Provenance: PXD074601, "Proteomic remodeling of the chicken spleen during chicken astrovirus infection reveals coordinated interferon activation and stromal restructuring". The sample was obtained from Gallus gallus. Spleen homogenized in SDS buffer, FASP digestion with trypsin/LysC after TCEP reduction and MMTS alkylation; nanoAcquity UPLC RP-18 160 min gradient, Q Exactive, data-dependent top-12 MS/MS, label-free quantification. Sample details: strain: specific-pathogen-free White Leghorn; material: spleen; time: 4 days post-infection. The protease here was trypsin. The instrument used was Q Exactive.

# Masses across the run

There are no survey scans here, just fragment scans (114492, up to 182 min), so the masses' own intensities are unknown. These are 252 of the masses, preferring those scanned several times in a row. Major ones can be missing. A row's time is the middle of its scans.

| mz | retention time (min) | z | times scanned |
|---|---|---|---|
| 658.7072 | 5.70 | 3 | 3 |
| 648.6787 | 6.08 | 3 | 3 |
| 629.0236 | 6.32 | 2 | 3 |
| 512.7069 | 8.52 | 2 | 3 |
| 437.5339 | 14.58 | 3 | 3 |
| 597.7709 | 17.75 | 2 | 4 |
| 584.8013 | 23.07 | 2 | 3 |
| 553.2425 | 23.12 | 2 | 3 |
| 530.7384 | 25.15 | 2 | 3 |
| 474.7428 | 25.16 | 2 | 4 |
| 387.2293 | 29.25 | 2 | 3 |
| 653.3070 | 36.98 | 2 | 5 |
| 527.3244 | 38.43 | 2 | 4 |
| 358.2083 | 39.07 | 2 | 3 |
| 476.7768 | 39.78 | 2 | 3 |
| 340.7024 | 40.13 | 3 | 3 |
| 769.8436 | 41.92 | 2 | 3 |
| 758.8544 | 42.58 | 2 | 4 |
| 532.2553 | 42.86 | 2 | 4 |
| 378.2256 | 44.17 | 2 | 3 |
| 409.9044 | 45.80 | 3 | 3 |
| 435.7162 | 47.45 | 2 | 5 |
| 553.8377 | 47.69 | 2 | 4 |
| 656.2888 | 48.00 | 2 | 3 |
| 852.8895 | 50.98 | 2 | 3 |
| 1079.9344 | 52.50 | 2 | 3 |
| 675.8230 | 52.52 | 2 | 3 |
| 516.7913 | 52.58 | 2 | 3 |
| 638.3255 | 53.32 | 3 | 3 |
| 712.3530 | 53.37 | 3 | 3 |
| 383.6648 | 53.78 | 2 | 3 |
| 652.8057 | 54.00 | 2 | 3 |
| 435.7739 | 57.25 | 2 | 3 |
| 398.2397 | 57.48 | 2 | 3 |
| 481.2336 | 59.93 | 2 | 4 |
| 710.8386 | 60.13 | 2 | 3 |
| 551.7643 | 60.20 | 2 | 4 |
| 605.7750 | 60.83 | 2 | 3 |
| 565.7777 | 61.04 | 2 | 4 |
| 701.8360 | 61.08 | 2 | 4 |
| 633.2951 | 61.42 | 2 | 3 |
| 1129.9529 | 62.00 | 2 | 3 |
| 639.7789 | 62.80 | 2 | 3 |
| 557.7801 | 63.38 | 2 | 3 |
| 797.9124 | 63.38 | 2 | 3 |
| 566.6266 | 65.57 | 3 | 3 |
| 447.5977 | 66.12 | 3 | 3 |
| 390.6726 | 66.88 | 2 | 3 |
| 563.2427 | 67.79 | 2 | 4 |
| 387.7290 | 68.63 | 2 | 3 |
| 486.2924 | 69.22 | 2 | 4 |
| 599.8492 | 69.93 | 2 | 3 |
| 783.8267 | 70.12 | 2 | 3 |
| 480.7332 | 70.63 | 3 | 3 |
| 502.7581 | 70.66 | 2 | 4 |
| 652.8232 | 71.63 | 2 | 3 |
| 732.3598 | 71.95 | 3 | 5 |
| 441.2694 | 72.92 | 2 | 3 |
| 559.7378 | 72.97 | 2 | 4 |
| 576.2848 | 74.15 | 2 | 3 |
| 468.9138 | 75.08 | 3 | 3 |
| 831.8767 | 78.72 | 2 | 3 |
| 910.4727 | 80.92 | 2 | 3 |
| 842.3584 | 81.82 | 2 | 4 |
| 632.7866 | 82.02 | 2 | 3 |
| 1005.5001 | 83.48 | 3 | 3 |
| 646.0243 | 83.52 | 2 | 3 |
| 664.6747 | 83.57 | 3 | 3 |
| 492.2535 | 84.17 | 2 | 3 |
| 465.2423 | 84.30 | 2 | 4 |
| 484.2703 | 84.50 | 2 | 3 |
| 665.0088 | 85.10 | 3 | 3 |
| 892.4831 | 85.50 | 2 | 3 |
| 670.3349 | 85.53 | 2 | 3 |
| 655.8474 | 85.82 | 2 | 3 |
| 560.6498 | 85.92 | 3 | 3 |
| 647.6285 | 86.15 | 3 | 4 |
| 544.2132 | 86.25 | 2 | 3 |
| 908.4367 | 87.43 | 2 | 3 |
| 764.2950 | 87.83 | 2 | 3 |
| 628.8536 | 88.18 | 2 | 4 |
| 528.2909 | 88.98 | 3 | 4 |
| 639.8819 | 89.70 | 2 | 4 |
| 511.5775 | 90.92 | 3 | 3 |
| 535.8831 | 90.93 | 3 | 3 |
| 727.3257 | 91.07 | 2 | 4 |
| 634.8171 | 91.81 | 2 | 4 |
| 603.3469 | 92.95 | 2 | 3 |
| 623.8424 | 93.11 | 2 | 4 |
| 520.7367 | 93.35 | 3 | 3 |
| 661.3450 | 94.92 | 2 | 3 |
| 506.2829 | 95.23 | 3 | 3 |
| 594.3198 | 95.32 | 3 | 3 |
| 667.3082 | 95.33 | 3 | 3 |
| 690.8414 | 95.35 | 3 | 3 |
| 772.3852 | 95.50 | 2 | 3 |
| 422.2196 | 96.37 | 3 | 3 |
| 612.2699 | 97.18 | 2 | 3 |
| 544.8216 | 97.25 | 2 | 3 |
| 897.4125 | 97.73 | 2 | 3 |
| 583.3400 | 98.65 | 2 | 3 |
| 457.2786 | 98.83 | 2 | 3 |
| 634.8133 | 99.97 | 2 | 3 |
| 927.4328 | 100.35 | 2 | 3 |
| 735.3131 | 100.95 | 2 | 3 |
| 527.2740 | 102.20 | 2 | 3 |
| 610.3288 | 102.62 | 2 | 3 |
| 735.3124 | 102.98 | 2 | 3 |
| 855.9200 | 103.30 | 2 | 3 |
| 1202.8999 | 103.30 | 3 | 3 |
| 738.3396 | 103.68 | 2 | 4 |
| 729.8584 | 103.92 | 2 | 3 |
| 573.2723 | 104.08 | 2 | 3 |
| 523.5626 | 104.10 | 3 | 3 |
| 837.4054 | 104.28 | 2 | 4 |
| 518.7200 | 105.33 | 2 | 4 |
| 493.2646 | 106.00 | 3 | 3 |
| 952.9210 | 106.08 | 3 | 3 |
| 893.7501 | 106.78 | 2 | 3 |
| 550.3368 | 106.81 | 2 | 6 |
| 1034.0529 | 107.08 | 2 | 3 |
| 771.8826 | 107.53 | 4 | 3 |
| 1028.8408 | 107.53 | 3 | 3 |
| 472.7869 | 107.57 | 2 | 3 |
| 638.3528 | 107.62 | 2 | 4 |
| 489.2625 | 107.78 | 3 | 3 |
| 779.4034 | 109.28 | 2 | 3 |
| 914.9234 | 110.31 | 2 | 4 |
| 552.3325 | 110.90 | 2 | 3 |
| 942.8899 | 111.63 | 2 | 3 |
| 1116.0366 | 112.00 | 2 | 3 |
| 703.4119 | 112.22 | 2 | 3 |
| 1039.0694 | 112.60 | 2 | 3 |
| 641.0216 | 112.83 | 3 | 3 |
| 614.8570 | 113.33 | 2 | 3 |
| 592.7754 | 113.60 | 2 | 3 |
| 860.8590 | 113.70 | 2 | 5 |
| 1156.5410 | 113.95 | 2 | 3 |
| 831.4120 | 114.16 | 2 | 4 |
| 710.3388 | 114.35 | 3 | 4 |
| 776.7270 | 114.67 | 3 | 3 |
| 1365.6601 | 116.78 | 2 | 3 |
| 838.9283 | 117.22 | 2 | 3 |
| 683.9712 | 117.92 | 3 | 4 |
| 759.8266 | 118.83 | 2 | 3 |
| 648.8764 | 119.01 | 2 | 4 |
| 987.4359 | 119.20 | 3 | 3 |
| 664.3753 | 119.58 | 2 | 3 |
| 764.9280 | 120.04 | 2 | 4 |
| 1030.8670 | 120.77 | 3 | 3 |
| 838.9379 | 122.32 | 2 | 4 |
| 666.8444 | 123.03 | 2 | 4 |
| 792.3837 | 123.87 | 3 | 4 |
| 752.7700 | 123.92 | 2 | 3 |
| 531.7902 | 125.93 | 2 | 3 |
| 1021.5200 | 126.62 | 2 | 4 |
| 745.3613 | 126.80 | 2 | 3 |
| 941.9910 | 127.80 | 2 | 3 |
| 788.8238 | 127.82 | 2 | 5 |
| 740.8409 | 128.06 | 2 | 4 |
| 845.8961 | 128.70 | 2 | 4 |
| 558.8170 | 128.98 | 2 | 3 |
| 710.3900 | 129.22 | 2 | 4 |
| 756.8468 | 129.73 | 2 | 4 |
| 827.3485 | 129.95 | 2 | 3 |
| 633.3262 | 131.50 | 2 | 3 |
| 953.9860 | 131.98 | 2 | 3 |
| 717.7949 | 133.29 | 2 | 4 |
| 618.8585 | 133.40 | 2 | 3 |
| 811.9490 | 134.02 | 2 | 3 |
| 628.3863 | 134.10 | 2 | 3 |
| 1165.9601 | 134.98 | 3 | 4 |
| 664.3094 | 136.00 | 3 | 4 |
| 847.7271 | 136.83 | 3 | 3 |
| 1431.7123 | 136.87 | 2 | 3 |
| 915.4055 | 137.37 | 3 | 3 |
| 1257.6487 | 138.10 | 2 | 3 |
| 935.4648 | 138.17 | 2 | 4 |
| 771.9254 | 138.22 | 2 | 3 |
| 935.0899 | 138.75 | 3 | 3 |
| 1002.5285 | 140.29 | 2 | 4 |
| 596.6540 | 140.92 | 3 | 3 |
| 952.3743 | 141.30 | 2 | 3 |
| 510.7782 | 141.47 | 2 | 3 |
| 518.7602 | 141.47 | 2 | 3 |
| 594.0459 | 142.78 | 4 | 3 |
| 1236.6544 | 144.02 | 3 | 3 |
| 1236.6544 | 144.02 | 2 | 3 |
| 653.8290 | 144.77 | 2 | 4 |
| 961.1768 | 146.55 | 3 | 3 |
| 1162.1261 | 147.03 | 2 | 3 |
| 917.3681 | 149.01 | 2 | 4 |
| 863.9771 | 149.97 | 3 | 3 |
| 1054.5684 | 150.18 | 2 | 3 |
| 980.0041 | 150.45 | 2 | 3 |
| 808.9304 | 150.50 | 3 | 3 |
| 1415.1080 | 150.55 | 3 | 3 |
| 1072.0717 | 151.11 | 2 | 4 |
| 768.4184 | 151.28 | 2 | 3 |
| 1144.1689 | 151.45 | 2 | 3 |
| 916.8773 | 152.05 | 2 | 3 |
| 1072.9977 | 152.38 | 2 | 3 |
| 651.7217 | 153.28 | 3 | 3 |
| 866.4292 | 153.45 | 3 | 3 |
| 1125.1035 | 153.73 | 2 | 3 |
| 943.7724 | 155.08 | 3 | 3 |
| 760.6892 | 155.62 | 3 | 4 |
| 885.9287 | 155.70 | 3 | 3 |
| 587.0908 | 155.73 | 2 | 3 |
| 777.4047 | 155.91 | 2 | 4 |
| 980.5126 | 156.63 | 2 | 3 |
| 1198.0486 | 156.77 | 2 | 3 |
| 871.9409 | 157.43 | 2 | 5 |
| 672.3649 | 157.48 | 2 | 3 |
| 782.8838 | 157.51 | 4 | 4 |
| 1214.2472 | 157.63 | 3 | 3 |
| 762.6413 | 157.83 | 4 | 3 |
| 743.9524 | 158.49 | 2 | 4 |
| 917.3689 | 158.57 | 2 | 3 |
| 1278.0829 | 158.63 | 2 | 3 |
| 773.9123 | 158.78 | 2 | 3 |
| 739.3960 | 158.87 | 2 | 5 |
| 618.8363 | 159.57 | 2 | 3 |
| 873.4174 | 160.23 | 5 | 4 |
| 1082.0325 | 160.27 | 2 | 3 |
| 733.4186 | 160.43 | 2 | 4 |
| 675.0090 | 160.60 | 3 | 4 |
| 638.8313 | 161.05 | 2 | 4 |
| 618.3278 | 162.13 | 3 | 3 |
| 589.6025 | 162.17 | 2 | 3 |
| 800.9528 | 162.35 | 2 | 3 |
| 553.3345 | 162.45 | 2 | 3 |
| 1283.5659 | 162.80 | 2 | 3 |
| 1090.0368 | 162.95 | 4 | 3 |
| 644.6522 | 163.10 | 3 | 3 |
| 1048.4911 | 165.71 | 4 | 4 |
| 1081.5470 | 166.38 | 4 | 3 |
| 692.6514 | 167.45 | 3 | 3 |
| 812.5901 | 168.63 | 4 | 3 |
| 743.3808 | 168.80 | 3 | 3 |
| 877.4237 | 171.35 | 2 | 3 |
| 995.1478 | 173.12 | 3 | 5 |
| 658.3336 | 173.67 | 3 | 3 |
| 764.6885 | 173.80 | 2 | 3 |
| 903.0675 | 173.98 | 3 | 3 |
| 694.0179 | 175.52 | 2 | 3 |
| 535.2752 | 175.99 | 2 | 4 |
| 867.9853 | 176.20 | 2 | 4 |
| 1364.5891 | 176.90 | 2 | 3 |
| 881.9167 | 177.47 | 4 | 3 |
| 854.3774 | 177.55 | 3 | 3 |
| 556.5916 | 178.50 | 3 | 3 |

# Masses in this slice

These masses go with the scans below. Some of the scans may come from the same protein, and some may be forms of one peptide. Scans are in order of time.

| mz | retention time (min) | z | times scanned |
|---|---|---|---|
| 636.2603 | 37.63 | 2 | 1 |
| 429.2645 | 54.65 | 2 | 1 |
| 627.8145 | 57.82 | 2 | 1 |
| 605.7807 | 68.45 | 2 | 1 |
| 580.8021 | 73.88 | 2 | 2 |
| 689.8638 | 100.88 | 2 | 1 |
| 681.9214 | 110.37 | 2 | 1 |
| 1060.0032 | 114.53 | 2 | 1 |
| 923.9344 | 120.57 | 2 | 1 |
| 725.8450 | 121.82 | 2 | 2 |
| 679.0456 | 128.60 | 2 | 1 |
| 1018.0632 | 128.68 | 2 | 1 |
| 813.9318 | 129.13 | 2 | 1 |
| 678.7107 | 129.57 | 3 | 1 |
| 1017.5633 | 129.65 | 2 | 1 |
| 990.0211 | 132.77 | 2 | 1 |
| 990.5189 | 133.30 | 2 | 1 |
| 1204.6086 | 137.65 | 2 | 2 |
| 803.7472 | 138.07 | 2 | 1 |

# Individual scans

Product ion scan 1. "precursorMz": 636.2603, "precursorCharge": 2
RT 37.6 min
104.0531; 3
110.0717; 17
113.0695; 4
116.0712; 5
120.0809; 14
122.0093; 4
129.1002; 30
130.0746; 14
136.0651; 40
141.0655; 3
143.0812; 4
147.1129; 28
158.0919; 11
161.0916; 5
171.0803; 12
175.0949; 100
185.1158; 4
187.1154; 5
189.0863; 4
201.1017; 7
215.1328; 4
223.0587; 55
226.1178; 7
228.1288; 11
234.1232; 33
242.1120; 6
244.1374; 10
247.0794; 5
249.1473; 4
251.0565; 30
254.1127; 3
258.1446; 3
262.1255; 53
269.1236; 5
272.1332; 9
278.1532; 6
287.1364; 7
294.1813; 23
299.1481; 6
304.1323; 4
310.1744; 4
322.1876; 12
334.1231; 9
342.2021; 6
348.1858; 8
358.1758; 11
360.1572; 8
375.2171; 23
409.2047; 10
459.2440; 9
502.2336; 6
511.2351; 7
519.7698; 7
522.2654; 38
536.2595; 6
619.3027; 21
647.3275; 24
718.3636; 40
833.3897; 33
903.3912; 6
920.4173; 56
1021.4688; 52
Ions assigned: {"322.1876": "y2 +FR", "459.2440": "y3 +H", "647.3275": "y5 +ST", "718.3636": "y6 +A", "833.3897": "y7 +D", "920.4173": "y8 +S", "1021.4688": "y9 +T", "511.2351": "y9^2", "251.0565": "b2 +TC(+45.99)", "158.0919": "y1-NH3", "903.3912": "y8-NH3", "502.2336": "y9-H2O^2", "223.0587": "a2", "110.0717": "Imm-H", "120.0809": "Imm-F"}
Best candidate: TC(+45.99)TSDASTHFR - 0.99
Source protein: Alpha-2-macroglobulin-like protein 1 (A2ML4, A0A8V1A5K3)

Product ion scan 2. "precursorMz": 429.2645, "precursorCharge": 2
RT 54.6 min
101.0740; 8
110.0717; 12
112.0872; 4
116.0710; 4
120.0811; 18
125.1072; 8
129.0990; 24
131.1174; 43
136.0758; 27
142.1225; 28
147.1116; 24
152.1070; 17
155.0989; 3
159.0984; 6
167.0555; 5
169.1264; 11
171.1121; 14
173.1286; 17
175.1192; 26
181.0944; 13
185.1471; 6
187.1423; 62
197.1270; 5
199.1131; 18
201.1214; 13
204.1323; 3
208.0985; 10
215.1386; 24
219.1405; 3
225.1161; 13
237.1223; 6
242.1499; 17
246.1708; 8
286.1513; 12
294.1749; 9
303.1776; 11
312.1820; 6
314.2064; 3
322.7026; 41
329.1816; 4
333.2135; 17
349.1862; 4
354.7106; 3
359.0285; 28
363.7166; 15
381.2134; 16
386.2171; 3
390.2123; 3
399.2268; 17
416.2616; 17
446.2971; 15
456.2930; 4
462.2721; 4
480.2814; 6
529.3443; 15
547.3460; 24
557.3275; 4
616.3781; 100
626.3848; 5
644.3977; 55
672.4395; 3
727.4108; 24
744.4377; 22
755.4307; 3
Ions assigned: {"175.1192": "y1 +R", "303.1776": "y2 +Q", "416.2616": "y3 +L", "529.3443": "y4 +L", "616.3781": "y5 +S", "744.4377": "y6 +Q", "242.1499": "b2 +LQ", "329.1816": "b3 +S", "286.1513": "y2-NH3", "727.4108": "y6-NH3", "363.7166": "y6-H2O^2", "314.2064": "int(SLL)", "112.0872": "Imm-R-NH3"}
Best candidate: LQSLLQR - 0.99
Source protein: Alpha-2-macroglobulin-like protein 1 (A2ML4, A0A8V1A5K3)

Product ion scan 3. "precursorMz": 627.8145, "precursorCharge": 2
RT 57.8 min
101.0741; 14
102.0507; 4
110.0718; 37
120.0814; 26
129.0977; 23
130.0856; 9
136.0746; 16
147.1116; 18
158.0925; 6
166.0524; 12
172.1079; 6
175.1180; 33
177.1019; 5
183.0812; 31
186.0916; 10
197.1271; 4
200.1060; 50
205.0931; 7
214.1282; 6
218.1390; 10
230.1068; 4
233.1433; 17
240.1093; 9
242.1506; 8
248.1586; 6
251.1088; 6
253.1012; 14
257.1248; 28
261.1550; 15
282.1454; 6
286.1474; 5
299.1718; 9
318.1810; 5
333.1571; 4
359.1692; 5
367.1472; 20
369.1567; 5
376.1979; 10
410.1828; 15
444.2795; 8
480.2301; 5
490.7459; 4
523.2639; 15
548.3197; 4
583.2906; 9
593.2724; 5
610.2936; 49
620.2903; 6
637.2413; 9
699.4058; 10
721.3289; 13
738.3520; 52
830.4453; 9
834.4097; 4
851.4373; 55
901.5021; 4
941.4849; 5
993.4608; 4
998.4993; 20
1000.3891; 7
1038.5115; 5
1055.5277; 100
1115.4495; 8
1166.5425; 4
Ions assigned: {"175.1180": "y1 +R", "523.2639": "y4 +GYQ", "610.2936": "y5 +S", "738.3520": "y6 +Q", "851.4373": "y7 +L", "998.4993": "y8 +F", "1055.5277": "y9 +G", "200.1060": "b2 +AQ", "257.1248": "b3 +G", "158.0925": "y1-NH3", "286.1474": "y2-NH3", "593.2724": "y5-NH3", "721.3289": "y6-NH3", "834.4097": "y7-NH3", "490.7459": "y8-H2O^2", "1038.5115": "y9-NH3", "583.2906": "y10-H2O^2", "172.1079": "a2", "242.1506": "int(LQ)", "318.1810": "int(GFL)", "333.1571": "int(QGF)", "120.0814": "Imm-F", "136.0746": "Imm-Y"}
Best candidate: AQGFLQSGYQR - 0.99
Source protein: Alpha-2-macroglobulin-like protein 1 (A2ML4, A0A8V1A5K3)

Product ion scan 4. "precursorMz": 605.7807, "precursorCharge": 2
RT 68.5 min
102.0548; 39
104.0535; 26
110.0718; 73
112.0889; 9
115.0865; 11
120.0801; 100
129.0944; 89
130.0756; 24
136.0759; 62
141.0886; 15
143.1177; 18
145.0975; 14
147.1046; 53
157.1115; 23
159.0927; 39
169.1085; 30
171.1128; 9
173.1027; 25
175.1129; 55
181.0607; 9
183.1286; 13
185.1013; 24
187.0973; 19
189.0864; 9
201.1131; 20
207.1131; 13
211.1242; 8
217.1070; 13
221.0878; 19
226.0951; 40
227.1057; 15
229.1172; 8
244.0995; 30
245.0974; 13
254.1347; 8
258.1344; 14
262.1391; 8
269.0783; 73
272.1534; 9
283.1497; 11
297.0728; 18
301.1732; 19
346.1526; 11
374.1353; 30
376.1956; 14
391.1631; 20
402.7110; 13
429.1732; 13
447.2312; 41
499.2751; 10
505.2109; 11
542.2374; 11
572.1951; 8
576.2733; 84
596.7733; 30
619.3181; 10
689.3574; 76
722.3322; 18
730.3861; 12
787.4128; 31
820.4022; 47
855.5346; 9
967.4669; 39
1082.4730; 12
Ions assigned: {"376.1956": "y3 +SNR", "447.2312": "y4 +A", "576.2733": "y5 +E", "689.3574": "y6 +L", "820.4022": "y7 +M", "967.4669": "y8 +F", "391.1631": "b3 +QDF", "374.1353": "b3-NH3", "596.7733": "prec-H2O^2", "102.0548": "Imm-E", "104.0535": "Imm-M", "120.0801": "Imm-F"}
Best candidate: QDFMLEASNR - 0.99
Source protein: Alpha-2-macroglobulin-like protein 1 (A2ML4, A0A8V1A5K3)

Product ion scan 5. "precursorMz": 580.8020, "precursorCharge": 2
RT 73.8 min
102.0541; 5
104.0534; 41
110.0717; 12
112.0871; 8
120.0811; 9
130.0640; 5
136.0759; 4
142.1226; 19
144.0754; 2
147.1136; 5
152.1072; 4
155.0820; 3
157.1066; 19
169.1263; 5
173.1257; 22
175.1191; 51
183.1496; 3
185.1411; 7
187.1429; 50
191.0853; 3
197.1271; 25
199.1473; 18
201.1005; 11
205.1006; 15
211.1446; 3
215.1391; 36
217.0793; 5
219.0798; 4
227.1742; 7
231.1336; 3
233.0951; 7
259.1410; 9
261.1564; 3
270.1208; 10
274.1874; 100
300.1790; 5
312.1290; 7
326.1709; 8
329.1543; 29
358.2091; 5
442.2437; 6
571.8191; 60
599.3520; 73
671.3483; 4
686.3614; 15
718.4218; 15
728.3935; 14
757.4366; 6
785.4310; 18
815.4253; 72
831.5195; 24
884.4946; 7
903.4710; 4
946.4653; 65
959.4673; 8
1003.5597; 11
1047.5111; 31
Ions assigned: {"175.1191": "y1 +R", "274.1874": "y2 +V", "599.3520": "y5 +PID", "300.1790": "y5^2", "728.3935": "y6 +E", "815.4253": "y7 +S", "946.4653": "y8 +M", "1047.5111": "y9 +T", "215.1391": "b2 +IT", "157.1066": "y1-H2O", "197.1271": "b2-H2O", "187.1429": "a2", "183.1496": "int(PI-CO)", "191.0853": "int(MS-CO)", "205.1006": "int(TM-CO)", "211.1446": "int(PI)", "219.0798": "int(MS)", "233.0951": "int(TM)", "326.1709": "int(PID)", "102.0541": "Imm-E", "104.0534": "Imm-M", "112.0871": "Imm-R-NH3"}
Best candidate: ITMSEPIDVR - 0.99
Source protein: Alpha-2-macroglobulin-like protein 1 (A2ML4, A0A8V1A5K3)

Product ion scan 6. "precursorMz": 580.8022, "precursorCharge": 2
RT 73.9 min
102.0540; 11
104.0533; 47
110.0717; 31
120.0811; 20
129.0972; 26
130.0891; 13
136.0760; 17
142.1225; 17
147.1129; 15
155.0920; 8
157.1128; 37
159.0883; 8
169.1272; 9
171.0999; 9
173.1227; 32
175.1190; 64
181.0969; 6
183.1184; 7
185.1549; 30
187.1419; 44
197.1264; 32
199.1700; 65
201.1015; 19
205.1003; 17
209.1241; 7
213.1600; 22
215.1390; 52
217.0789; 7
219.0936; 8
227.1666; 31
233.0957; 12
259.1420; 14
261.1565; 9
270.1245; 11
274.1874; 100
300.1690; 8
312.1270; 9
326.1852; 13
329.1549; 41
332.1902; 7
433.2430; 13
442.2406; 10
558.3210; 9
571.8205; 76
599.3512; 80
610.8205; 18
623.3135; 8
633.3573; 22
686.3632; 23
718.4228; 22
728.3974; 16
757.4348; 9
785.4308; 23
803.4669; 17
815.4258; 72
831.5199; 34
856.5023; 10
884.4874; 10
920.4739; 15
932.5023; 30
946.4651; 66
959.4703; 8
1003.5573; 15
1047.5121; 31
The same precursor as scan 5 and at about the same time. Recurring here: scan 5's b2, y1, y2, y5, y6, y7, y8 and y9.
Ions assigned: {"175.1190": "y1 +R", "274.1874": "y2 +V", "599.3512": "y5 +PID", "728.3974": "y6 +E", "815.4258": "y7 +S", "946.4651": "y8 +M", "1047.5121": "y9 +T", "215.1390": "b2 +IT", "197.1264": "b2-H2O", "187.1419": "a2", "102.0540": "Imm-E", "104.0533": "Imm-M"}
Best candidate: ITMSEPIDVR - 0.99
Source protein: Alpha-2-macroglobulin-like protein 1 (A2ML4, A0A8V1A5K3)

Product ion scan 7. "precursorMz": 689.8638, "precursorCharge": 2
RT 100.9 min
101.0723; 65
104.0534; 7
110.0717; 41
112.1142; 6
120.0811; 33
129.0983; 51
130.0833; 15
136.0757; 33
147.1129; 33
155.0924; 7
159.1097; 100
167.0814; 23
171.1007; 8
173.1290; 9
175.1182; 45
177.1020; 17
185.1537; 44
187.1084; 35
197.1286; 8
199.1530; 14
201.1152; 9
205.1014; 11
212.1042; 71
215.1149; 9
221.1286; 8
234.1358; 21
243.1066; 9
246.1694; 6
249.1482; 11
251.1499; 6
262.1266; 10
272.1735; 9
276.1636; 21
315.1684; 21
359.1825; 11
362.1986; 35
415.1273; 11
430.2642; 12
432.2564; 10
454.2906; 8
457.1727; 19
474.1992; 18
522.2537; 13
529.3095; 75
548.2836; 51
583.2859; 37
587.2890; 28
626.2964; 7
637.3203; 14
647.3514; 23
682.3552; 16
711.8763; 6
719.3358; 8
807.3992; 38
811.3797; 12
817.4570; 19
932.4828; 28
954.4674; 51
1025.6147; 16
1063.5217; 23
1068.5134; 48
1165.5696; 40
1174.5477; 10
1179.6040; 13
Ions assigned: {"175.1182": "y1 +R", "432.2564": "y4 +GSI", "529.3095": "y5 +P", "807.3992": "y7 +DY", "954.4674": "y8 +F", "1068.5134": "y9 +N", "1165.5696": "y10 +P", "583.2859": "y10^2", "474.1992": "int(PNFD)", "120.0811": "Imm-F", "136.0757": "Imm-Y"}
Best candidate: VLPNFDYPGSIR selected as M+1 - 0.99
Source protein: Alpha-2-macroglobulin-like protein 1 (A2ML4, A0A8V1A5K3)

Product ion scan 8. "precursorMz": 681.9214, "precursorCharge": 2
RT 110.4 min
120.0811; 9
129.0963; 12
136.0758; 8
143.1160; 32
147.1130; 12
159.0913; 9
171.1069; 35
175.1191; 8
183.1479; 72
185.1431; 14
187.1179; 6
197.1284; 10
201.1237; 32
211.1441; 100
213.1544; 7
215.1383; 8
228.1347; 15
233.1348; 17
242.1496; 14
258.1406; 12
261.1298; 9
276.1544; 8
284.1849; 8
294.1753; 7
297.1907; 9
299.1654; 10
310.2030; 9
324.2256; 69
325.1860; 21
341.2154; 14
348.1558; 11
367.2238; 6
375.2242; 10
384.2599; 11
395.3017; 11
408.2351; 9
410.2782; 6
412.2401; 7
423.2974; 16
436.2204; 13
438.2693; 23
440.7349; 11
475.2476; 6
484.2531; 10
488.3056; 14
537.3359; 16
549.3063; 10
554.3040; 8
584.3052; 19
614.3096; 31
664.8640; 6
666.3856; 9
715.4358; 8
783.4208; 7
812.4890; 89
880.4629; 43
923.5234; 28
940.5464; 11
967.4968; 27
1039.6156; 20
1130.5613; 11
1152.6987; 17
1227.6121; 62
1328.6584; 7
Ions assigned: {"147.1130": "y1 +K", "276.1544": "y2 +E", "375.2242": "y3 +V", "488.3056": "y4 +L", "715.4358": "y7 +GGI", "812.4890": "y8 +P", "940.5464": "y9 +Q", "1039.6156": "y10 +V", "1152.6987": "y11 +L", "211.1441": "b2 +PL", "324.2256": "b3 +L", "423.2974": "b4 +V", "923.5234": "y9-NH3", "183.1479": "a2", "395.3017": "a4", "228.1347": "int(VQ)", "325.1860": "int(VQP)", "438.2693": "int(LVQP)", "537.3359": "int(PGGILV)"}
Best candidate: PLLVQPGGILVEK - 0.99
Source protein: Alpha-2-macroglobulin-like protein 1 (A2ML4, A0A8V1A5K3)

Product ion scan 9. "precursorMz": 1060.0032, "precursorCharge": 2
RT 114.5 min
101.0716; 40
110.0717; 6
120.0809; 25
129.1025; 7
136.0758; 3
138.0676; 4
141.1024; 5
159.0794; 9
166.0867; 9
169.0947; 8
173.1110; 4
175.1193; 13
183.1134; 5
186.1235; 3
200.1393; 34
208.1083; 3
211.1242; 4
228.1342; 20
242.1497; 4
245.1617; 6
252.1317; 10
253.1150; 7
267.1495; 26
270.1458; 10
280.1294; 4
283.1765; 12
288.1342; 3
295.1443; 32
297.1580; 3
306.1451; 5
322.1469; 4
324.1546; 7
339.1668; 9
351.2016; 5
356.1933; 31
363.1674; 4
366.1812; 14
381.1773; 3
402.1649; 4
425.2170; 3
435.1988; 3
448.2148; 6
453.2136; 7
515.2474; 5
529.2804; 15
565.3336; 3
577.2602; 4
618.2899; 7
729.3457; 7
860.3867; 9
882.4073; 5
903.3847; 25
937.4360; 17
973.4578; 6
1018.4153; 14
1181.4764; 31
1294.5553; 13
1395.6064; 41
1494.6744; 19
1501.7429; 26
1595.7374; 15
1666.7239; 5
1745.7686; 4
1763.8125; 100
Ions assigned: {"175.1193": "y1 +R", "448.2148": "y4 +TGD", "577.2602": "y5 +E", "903.3847": "y7 +YY", "1018.4153": "y8 +D", "1181.4764": "y9 +Y", "1294.5553": "y10 +L", "1395.6064": "y11 +T", "1494.6744": "y12 +V", "1763.8125": "y15 +PAT", "882.4073": "y15^2", "228.1342": "b2 +NL", "356.1933": "b3 +Q", "937.4360": "y16-H2O^2", "339.1668": "b3-NH3", "200.1393": "a2", "242.1497": "int(LQ)", "270.1458": "int(PAT)", "297.1580": "int(QPA)", "101.0716": "Imm-Q", "136.0758": "Imm-Y"}
Best candidate: NLQPATVTLYDYYETGDR - 0.99
Source protein: Alpha-2-macroglobulin-like protein 1 (A2ML4, A0A8V1A5K3)

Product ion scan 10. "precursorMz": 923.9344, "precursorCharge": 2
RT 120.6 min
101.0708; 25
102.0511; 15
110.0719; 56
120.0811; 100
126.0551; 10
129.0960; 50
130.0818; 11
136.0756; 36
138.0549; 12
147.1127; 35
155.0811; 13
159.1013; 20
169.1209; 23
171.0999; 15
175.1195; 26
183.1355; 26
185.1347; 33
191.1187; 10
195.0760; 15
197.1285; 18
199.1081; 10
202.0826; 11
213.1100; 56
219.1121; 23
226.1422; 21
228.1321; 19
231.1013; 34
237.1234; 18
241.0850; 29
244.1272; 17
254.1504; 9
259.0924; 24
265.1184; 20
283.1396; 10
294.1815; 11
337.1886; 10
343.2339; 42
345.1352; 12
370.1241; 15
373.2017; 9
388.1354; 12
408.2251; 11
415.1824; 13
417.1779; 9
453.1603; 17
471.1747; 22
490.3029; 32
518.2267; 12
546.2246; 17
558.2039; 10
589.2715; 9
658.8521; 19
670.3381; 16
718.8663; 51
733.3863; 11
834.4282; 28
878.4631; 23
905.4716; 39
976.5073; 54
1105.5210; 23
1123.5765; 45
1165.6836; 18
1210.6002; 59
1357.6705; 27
Ions assigned: {"147.1127": "y1 +K", "343.2339": "y3 +PV", "490.3029": "y4 +F", "733.3863": "y6 +QD", "834.4282": "y7 +T", "905.4716": "y8 +A", "976.5073": "y9 +A", "1123.5765": "y10 +F", "1210.6002": "y11 +S", "1357.6705": "y12 +F", "259.0924": "b2 +EE", "388.1354": "b3 +E", "670.3381": "y12-H2O^2", "370.1241": "b3-H2O", "471.1747": "b4-H2O", "191.1187": "int(FA-CO)", "197.1285": "int(PV)", "219.1121": "int(FA)", "244.1272": "int(AAT)", "101.0708": "Imm-Q", "120.0811": "Imm-F"}
Best candidate: EEETFSFAATQDFPVK selected as M+1 - 0.99
Source protein: Alpha-2-macroglobulin-like protein 1 (A2ML4, A0A8V1A5K3)

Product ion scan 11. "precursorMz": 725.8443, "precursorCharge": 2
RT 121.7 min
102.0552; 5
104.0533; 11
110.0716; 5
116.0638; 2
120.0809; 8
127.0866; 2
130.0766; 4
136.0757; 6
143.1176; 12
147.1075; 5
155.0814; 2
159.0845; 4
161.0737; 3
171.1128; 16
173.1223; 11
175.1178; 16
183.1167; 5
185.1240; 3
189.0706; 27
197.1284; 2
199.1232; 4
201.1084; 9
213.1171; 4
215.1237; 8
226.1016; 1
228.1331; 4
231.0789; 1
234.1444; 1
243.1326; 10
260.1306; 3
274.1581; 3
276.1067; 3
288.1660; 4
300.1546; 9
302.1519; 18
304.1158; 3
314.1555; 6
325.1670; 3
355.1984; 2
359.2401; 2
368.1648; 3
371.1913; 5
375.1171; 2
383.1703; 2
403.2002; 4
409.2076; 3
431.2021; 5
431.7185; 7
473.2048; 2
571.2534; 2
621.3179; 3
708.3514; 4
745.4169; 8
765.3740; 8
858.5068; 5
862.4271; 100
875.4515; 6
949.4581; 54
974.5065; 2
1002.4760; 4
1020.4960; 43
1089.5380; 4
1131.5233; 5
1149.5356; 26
Ions assigned: {"175.1178": "y1 +R", "359.2401": "y3 +AI", "621.3179": "y5 +LC(+45.99)", "708.3514": "y6 +S", "765.3740": "y7 +G", "862.4271": "y8 +P", "431.7185": "y8^2", "949.4581": "y9 +S", "1020.4960": "y10 +A", "1149.5356": "y11 +E", "189.0706": "b2 +MG", "302.1519": "b3 +L", "431.2021": "b4 +E", "1002.4760": "y10-H2O", "1131.5233": "y11-H2O", "571.2534": "b6-H2O", "161.0737": "a2", "274.1581": "a3", "403.2002": "a4", "127.0866": "int(PG-CO)", "143.1176": "int(GL-CO)", "155.0814": "int(PG)", "171.1128": "int(GL)", "243.1326": "int(LE)", "300.1546": "int(GLE)", "355.1984": "int(PGSL)", "371.1913": "int(GLEA)", "102.0552": "Imm-E", "104.0533": "Imm-M"}
Best candidate: MGLEASPGSLC(+45.99)AIR - 0.99
Source protein: Alpha-2-macroglobulin-like protein 1 (A2ML4, A0A8V1A5K3)

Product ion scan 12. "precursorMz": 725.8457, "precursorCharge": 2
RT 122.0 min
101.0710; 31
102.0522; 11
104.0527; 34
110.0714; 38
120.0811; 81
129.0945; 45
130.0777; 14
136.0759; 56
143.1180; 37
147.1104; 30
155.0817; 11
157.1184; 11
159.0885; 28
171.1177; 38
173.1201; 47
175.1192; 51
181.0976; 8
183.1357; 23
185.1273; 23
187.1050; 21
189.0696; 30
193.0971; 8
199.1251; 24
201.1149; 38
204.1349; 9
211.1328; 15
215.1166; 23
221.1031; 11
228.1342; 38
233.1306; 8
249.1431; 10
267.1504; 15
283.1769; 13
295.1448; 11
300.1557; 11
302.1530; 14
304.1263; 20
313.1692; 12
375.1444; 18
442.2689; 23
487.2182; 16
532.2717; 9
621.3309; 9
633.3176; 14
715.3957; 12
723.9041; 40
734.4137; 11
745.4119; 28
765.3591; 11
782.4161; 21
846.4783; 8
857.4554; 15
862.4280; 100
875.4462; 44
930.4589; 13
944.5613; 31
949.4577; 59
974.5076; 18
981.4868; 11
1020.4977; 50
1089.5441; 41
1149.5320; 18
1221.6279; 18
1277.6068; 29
Same precursor as scan 11 and at about the same time. Recurring here: that scan's b2, b3, y1, y8, y9, y10 and y11.
Ions assigned: {"175.1192": "y1 +R", "862.4280": "y8", "949.4577": "y9 +S", "1020.4977": "y10 +A", "1149.5320": "y11 +E", "189.0696": "b2 +MG", "302.1530": "b3 +L", "300.1557": "int(GLE)", "104.0527": "Imm-M"}
Best candidate: MGLEASPGSLC(+45.99)AIR - 0.99
Source protein: Alpha-2-macroglobulin-like protein 1 (A2ML4, A0A8V1A5K3)
Likely interfering peptide: VAGMDVELTVEER (2+, m/z 724.35): b3 228.1342, y4 532.2717, y5 633.3176, y7 875.4462, y9 1089.5441, y11 1277.6068

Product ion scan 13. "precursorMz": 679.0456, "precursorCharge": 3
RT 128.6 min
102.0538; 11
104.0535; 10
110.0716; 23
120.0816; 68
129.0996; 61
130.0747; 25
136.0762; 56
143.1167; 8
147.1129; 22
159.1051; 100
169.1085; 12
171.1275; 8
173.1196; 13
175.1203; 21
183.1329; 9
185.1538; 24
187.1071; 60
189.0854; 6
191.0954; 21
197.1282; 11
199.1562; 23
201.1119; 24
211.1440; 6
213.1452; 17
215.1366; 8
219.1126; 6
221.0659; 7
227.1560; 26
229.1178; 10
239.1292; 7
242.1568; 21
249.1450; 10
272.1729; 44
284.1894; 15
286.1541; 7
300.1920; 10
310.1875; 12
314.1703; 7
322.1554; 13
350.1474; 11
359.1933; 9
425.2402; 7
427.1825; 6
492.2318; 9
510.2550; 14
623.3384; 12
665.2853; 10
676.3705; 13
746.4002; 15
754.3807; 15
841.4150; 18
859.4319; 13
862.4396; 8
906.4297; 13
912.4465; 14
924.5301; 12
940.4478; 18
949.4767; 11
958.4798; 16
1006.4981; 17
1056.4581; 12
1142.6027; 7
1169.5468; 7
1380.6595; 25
Ions assigned: {"147.1129": "y1 +K", "623.3384": "y5", "754.3807": "y6 +M", "841.4150": "y7 +S", "1380.6595": "y12", "924.5301": "y16^2", "187.1071": "b2 +SV", "300.1920": "b3 +L", "314.1703": "int(AEL)", "427.1825": "int(PEAE)", "102.0538": "Imm-E", "104.0535": "Imm-M", "136.0762": "Imm-Y"}
Best candidate: SVLLLKPEAELSMAEIYK selected as M+1 - 0.90
Source protein: Alpha-2-macroglobulin-like protein 1 (A2ML4, A0A8V1A5K3)

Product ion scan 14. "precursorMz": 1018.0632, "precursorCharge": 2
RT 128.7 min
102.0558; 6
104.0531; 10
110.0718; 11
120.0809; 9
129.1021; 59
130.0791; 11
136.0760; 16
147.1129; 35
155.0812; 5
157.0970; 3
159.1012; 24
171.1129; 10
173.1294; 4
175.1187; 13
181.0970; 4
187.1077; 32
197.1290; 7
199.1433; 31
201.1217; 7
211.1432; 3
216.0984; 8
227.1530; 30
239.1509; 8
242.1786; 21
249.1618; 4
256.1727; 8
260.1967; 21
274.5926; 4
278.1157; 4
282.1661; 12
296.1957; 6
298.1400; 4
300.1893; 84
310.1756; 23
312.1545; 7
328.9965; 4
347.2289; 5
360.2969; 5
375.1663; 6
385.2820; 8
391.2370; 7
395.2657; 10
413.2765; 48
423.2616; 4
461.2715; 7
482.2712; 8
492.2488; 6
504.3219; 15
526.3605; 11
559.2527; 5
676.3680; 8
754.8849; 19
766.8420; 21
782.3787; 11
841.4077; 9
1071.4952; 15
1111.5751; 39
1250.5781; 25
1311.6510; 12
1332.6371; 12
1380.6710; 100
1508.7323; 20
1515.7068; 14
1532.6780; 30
Ions assigned: {"147.1129": "y1 +K", "310.1756": "y2 +Y", "423.2616": "y3 +I", "841.4077": "y7", "1380.6710": "y12", "754.8849": "y13^2 +K", "187.1077": "b2 +SV", "300.1893": "b3 +L", "413.2765": "b4 +L", "526.3605": "b5 +L", "129.1021": "y1-H2O", "395.2657": "b4-H2O", "385.2820": "a4", "298.1400": "int(PEA)", "102.0558": "Imm-E", "104.0531": "Imm-M", "136.0760": "Imm-Y"}
Best candidate: SVLLLKPEAELSMAEIYK selected as M+1 - 0.99
Source protein: Alpha-2-macroglobulin-like protein 1 (A2ML4, A0A8V1A5K3)

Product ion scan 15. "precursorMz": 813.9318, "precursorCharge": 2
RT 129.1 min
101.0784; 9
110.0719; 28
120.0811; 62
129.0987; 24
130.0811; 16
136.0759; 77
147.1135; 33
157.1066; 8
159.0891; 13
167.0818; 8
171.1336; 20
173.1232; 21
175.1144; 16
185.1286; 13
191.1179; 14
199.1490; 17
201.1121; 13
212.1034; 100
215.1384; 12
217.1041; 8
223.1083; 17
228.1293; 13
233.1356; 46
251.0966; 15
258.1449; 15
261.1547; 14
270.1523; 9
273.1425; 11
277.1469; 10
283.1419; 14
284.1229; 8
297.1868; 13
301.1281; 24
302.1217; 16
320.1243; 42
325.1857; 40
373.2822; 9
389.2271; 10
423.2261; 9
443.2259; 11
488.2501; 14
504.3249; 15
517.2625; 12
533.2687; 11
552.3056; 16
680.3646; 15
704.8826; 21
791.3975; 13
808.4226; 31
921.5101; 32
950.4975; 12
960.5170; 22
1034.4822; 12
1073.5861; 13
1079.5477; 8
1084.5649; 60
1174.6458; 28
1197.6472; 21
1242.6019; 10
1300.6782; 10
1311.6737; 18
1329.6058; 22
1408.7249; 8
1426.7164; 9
Ions assigned: {"147.1135": "y1 +K", "552.3056": "y4 +YLE", "680.3646": "y5 +Q", "808.4226": "y6 +Q", "921.5101": "y7 +I", "1084.5649": "y8 +Y", "1197.6472": "y9 +I", "1311.6737": "y10 +N", "1408.7249": "y11 +P", "704.8826": "y11^2", "258.1449": "y2-H2O", "791.3975": "y6-NH3", "191.1179": "a2", "283.1419": "int(APN)", "325.1857": "int(PNI)", "488.2501": "int(PNIY)", "120.0811": "Imm-F", "136.0759": "Imm-Y"}
Best candidate: FAPNIYIQQYLEK - 0.99
Source protein: Alpha-2-macroglobulin-like protein 1 (A2ML4, A0A8V1A5K3)

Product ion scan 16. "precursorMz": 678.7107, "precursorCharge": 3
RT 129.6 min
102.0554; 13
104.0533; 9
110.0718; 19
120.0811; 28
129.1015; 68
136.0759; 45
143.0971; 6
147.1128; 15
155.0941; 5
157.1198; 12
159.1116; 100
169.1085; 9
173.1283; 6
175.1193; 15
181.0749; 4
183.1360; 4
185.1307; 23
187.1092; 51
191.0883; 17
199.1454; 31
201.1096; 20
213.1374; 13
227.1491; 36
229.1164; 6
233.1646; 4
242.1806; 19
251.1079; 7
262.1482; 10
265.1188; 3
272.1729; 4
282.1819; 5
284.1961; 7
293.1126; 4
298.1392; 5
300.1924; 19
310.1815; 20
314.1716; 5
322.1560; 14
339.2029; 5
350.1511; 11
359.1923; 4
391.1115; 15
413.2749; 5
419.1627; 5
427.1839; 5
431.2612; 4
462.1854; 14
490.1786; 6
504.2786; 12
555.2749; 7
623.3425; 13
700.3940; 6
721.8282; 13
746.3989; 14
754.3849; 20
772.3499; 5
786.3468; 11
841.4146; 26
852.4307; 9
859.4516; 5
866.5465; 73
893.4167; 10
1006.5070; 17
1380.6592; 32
Ions assigned: {"147.1128": "y1 +K", "310.1815": "y2 +Y", "623.3425": "y5 +AEI", "754.3849": "y6 +M", "841.4146": "y7 +S", "1380.6592": "y12", "187.1092": "b2 +SV", "300.1924": "b3 +L", "413.2749": "b4 +L", "129.1015": "y1-H2O", "859.4516": "y15-NH3^2", "282.1819": "b3-H2O", "159.1116": "a2", "298.1392": "int(PEA)", "314.1716": "int(AEL)", "419.1627": "int(SMAE)", "427.1839": "int(PEAE)", "102.0554": "Imm-E", "104.0533": "Imm-M", "136.0759": "Imm-Y"}
Best candidate: SVLLLKPEAELSMAEIYK - 0.99
Source protein: Alpha-2-macroglobulin-like protein 1 (A2ML4, A0A8V1A5K3)

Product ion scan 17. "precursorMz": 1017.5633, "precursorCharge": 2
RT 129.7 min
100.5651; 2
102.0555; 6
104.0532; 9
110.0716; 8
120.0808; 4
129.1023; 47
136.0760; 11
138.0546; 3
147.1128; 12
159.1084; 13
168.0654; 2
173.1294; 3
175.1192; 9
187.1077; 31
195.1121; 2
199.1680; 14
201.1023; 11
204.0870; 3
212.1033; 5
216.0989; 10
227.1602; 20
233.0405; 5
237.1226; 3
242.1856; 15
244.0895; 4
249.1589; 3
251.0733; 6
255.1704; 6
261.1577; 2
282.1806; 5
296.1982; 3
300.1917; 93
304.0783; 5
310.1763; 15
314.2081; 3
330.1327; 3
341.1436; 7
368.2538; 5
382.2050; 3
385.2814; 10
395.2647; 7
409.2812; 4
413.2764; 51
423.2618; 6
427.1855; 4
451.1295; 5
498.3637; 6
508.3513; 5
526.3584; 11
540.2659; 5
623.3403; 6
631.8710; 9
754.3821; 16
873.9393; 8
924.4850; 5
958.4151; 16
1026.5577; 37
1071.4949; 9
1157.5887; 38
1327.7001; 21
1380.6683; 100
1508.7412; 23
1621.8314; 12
The same neutral mass as scan 16, in a different charge state and at about the same time. Recurring here: scan 16's b2, b3, b4, y1, y2, y5, y6 and y12.
Ions assigned: {"147.1128": "y1 +K", "310.1763": "y2 +Y", "423.2618": "y3 +I", "623.3403": "y5 +AE", "754.3821": "y6 +M", "1380.6683": "y12", "187.1077": "b2 +SV", "300.1917": "b3 +L", "413.2764": "b4 +L", "526.3584": "b5 +L", "129.1023": "y1-H2O", "282.1806": "b3-H2O", "395.2647": "b4-H2O", "508.3513": "b5-H2O", "631.8710": "b12-H2O^2", "385.2814": "a4", "498.3637": "a5", "242.1856": "int(LK)", "427.1855": "int(PEAE)", "540.2659": "int(PEAEL)", "102.0555": "Imm-E", "104.0532": "Imm-M", "136.0760": "Imm-Y"}
Best candidate: SVLLLKPEAELSMAEIYK - 0.99
Source protein: Alpha-2-macroglobulin-like protein 1 (A2ML4, A0A8V1A5K3)

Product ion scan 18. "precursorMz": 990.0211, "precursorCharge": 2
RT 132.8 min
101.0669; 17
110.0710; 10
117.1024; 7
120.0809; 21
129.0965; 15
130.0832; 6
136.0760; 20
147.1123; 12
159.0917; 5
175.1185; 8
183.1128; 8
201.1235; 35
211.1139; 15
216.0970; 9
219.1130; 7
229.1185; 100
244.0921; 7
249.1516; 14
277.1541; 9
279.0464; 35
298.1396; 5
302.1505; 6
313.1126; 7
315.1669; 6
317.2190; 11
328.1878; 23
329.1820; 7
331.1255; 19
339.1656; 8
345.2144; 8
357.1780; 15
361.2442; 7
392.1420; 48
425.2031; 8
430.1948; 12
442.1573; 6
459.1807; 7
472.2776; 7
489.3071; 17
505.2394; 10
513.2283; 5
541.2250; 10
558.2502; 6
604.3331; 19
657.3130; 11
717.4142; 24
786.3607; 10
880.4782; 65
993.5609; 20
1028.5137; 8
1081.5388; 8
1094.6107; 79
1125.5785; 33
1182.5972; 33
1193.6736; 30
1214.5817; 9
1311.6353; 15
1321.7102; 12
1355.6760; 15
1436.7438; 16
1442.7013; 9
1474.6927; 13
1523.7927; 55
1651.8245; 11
Ions assigned: {"147.1123": "y1 +K", "361.2442": "y3 +LT", "489.3071": "y4 +Q", "604.3331": "y5 +D", "717.4142": "y6 +L", "880.4782": "y7 +Y", "993.5609": "y8 +I", "1094.6107": "y9 +T", "1193.6736": "y10 +V", "1436.7438": "y12 +DQ", "1523.7927": "y13 +S", "229.1185": "b2 +VE", "328.1878": "b3 +V", "786.3607": "b7", "472.2776": "y4-NH3", "1081.5388": "b10-H2O", "201.1235": "a2", "216.0970": "int(QS)", "244.0921": "int(DQ)", "277.1541": "int(IY)", "313.1126": "int(QSD-H2O)", "315.1669": "int(VQS)", "329.1820": "int(QVT)", "331.1255": "int(QSD)", "339.1656": "int(EVQ-H2O)", "357.1780": "int(EVQ)", "430.1948": "int(VQSD)", "459.1807": "int(QSDQ)", "136.0760": "Imm-Y"}
Best candidate: VEVQSDQVTIYLDQLTK - 0.99
Source protein: Alpha-2-macroglobulin-like protein 1 (A2ML4, A0A8V1A5K3)

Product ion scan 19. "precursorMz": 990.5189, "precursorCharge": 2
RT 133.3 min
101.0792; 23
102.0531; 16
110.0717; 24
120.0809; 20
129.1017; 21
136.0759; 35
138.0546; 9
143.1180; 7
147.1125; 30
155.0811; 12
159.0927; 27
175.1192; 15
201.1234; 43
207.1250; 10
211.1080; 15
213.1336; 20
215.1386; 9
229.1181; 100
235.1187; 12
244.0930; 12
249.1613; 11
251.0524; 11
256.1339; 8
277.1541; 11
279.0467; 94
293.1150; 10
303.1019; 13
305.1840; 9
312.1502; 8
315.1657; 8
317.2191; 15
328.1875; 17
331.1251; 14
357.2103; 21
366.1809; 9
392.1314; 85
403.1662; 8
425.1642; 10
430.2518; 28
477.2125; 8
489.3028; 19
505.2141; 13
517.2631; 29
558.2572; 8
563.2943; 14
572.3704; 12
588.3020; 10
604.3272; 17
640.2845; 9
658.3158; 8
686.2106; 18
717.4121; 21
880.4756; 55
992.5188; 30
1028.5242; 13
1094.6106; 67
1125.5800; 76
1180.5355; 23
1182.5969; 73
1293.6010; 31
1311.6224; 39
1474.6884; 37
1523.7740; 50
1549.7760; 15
Ions assigned: {"147.1125": "y1 +K", "489.3028": "y4 +QLT", "604.3272": "y5 +D", "717.4121": "y6 +L", "880.4756": "y7 +Y", "1094.6106": "y9 +TI", "1523.7740": "y13", "229.1181": "b2 +VE", "328.1875": "b3 +V", "129.1017": "y1-H2O", "211.1080": "b2-H2O", "640.2845": "b6-H2O", "201.1234": "a2", "315.1657": "int(VQS)", "331.1251": "int(QSD)", "136.0759": "Imm-Y"}
Best candidate: VEVQSDQVTIYLDQLTK selected as M+1 - 0.99
Source protein: Alpha-2-macroglobulin-like protein 1 (A2ML4, A0A8V1A5K3)

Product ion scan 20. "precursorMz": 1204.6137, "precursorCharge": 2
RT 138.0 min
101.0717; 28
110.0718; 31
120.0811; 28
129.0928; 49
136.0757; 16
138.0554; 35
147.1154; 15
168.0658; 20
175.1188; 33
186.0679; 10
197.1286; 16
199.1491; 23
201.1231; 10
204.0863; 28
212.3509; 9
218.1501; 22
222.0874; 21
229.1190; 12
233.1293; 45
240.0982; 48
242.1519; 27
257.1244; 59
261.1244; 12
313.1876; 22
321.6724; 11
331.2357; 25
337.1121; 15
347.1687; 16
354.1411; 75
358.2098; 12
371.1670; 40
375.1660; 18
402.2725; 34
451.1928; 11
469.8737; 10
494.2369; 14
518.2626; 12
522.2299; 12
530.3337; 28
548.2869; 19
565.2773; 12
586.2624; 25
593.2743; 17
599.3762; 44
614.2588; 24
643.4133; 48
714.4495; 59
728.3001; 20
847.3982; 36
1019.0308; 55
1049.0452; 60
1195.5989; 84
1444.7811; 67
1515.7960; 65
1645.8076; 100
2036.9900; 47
Ions assigned: {"147.1154": "y1 +K", "218.1501": "y2 +A", "331.2357": "y3 +L", "402.2725": "y4 +A", "530.3337": "y5 +Q", "643.4133": "y6 +L", "714.4495": "y7 +A", "1444.7811": "y14", "1019.0308": "y20^2", "257.1244": "b2 +QQ", "371.1670": "b3 +N", "201.1231": "y2-NH3", "240.0982": "b2-NH3", "354.1411": "b3-NH3", "451.1928": "b4-NH3", "614.2588": "b5-NH3", "728.3001": "b7-NH3", "101.0717": "a1", "1195.5989": "prec-NH3^2", "233.1293": "int(PY-CO)", "242.1519": "int(LQ)", "261.1244": "int(PY)", "313.1876": "int(ALQ)", "375.1660": "int(NPY)", "593.2743": "int(PYGGFA)", "120.0811": "Imm-F", "136.0757": "Imm-Y"}
Best candidate: QQNPYGGFASTQDTVVALQALAK selected as M+1 - 0.90
Source protein: Alpha-2-macroglobulin-like protein 1 (A2ML4, A0A8V1A5K3)

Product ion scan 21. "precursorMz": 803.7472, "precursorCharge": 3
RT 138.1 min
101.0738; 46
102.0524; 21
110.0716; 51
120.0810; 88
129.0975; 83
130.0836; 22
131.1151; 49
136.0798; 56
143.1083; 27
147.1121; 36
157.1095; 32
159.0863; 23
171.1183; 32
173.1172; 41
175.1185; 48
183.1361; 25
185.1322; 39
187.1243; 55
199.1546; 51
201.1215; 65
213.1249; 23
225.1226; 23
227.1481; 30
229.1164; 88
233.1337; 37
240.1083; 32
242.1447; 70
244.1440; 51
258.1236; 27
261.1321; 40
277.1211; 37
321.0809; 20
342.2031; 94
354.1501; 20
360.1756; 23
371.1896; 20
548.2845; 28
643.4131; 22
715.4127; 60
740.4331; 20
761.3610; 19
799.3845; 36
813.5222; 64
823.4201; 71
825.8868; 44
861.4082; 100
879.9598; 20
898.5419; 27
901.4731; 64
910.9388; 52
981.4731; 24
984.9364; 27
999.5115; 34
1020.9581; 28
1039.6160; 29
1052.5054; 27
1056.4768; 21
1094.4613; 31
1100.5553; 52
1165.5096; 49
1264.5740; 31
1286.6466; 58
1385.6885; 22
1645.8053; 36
Ions assigned: {"147.1121": "y1 +K", "643.4131": "y6", "813.5222": "y8 +VA", "201.1215": "y2-NH3", "879.9598": "y18-H2O^2", "120.0810": "Imm-F"}
Best candidate: QQNPYGGFASTQDTVVALQALAK selected as M+2 - 0.50
Source protein: Alpha-2-macroglobulin-like protein 1 (A2ML4, A0A8V1A5K3), if the peptide is right

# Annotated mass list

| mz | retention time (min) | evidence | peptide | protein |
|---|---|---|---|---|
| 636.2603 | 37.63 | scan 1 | TC(+45.99)TSDASTHFR | A2ML4 |
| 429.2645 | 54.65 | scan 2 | LQSLLQR | A2ML4 |
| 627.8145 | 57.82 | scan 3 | AQGFLQSGYQR | A2ML4 |
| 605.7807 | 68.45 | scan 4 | QDFMLEASNR | A2ML4 |
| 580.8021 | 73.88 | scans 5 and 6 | ITMSEPIDVR | A2ML4 |
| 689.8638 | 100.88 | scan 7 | VLPNFDYPGSIR selected as M+1 | A2ML4 |
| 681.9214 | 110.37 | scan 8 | PLLVQPGGILVEK | A2ML4 |
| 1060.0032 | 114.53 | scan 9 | NLQPATVTLYDYYETGDR | A2ML4 |
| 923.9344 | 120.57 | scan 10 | EEETFSFAATQDFPVK selected as M+1 | A2ML4 |
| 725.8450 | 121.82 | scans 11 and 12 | MGLEASPGSLC(+45.99)AIR | A2ML4 |
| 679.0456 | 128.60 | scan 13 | SVLLLKPEAELSMAEIYK selected as M+1 | A2ML4 |
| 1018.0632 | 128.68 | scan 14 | SVLLLKPEAELSMAEIYK selected as M+1 | A2ML4 |
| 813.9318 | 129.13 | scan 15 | FAPNIYIQQYLEK | A2ML4 |
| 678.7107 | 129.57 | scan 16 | SVLLLKPEAELSMAEIYK | A2ML4 |
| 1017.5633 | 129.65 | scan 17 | SVLLLKPEAELSMAEIYK | A2ML4 |
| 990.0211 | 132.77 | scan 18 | VEVQSDQVTIYLDQLTK | A2ML4 |
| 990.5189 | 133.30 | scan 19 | VEVQSDQVTIYLDQLTK selected as M+1 | A2ML4 |
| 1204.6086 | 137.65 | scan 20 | QQNPYGGFASTQDTVVALQALAK selected as M+1 | A2ML4 |
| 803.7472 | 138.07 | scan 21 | QQNPYGGFASTQDTVVALQALAK selected as M+2 (only a guess) | A2ML4, if the peptide is right |

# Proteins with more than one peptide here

- Scans 1, 2, 3, 4, 5, 6, 7, 8, 9, 10, 11, 12, 13, 14, 15, 16, 17, 18, 19 and 20: 14 peptides of Alpha-2-macroglobulin-like protein 1 (A2ML4, A0A8V1A5K3). These scans cover residues 576-589, 594-623, 640-649, 915-927, 990-1002, 1014-1024, 1167-1173, 1238-1260, 1284-1293, 1347-1357 and 1403-1453 of its 1487 residues. Scan 21 may belong here too.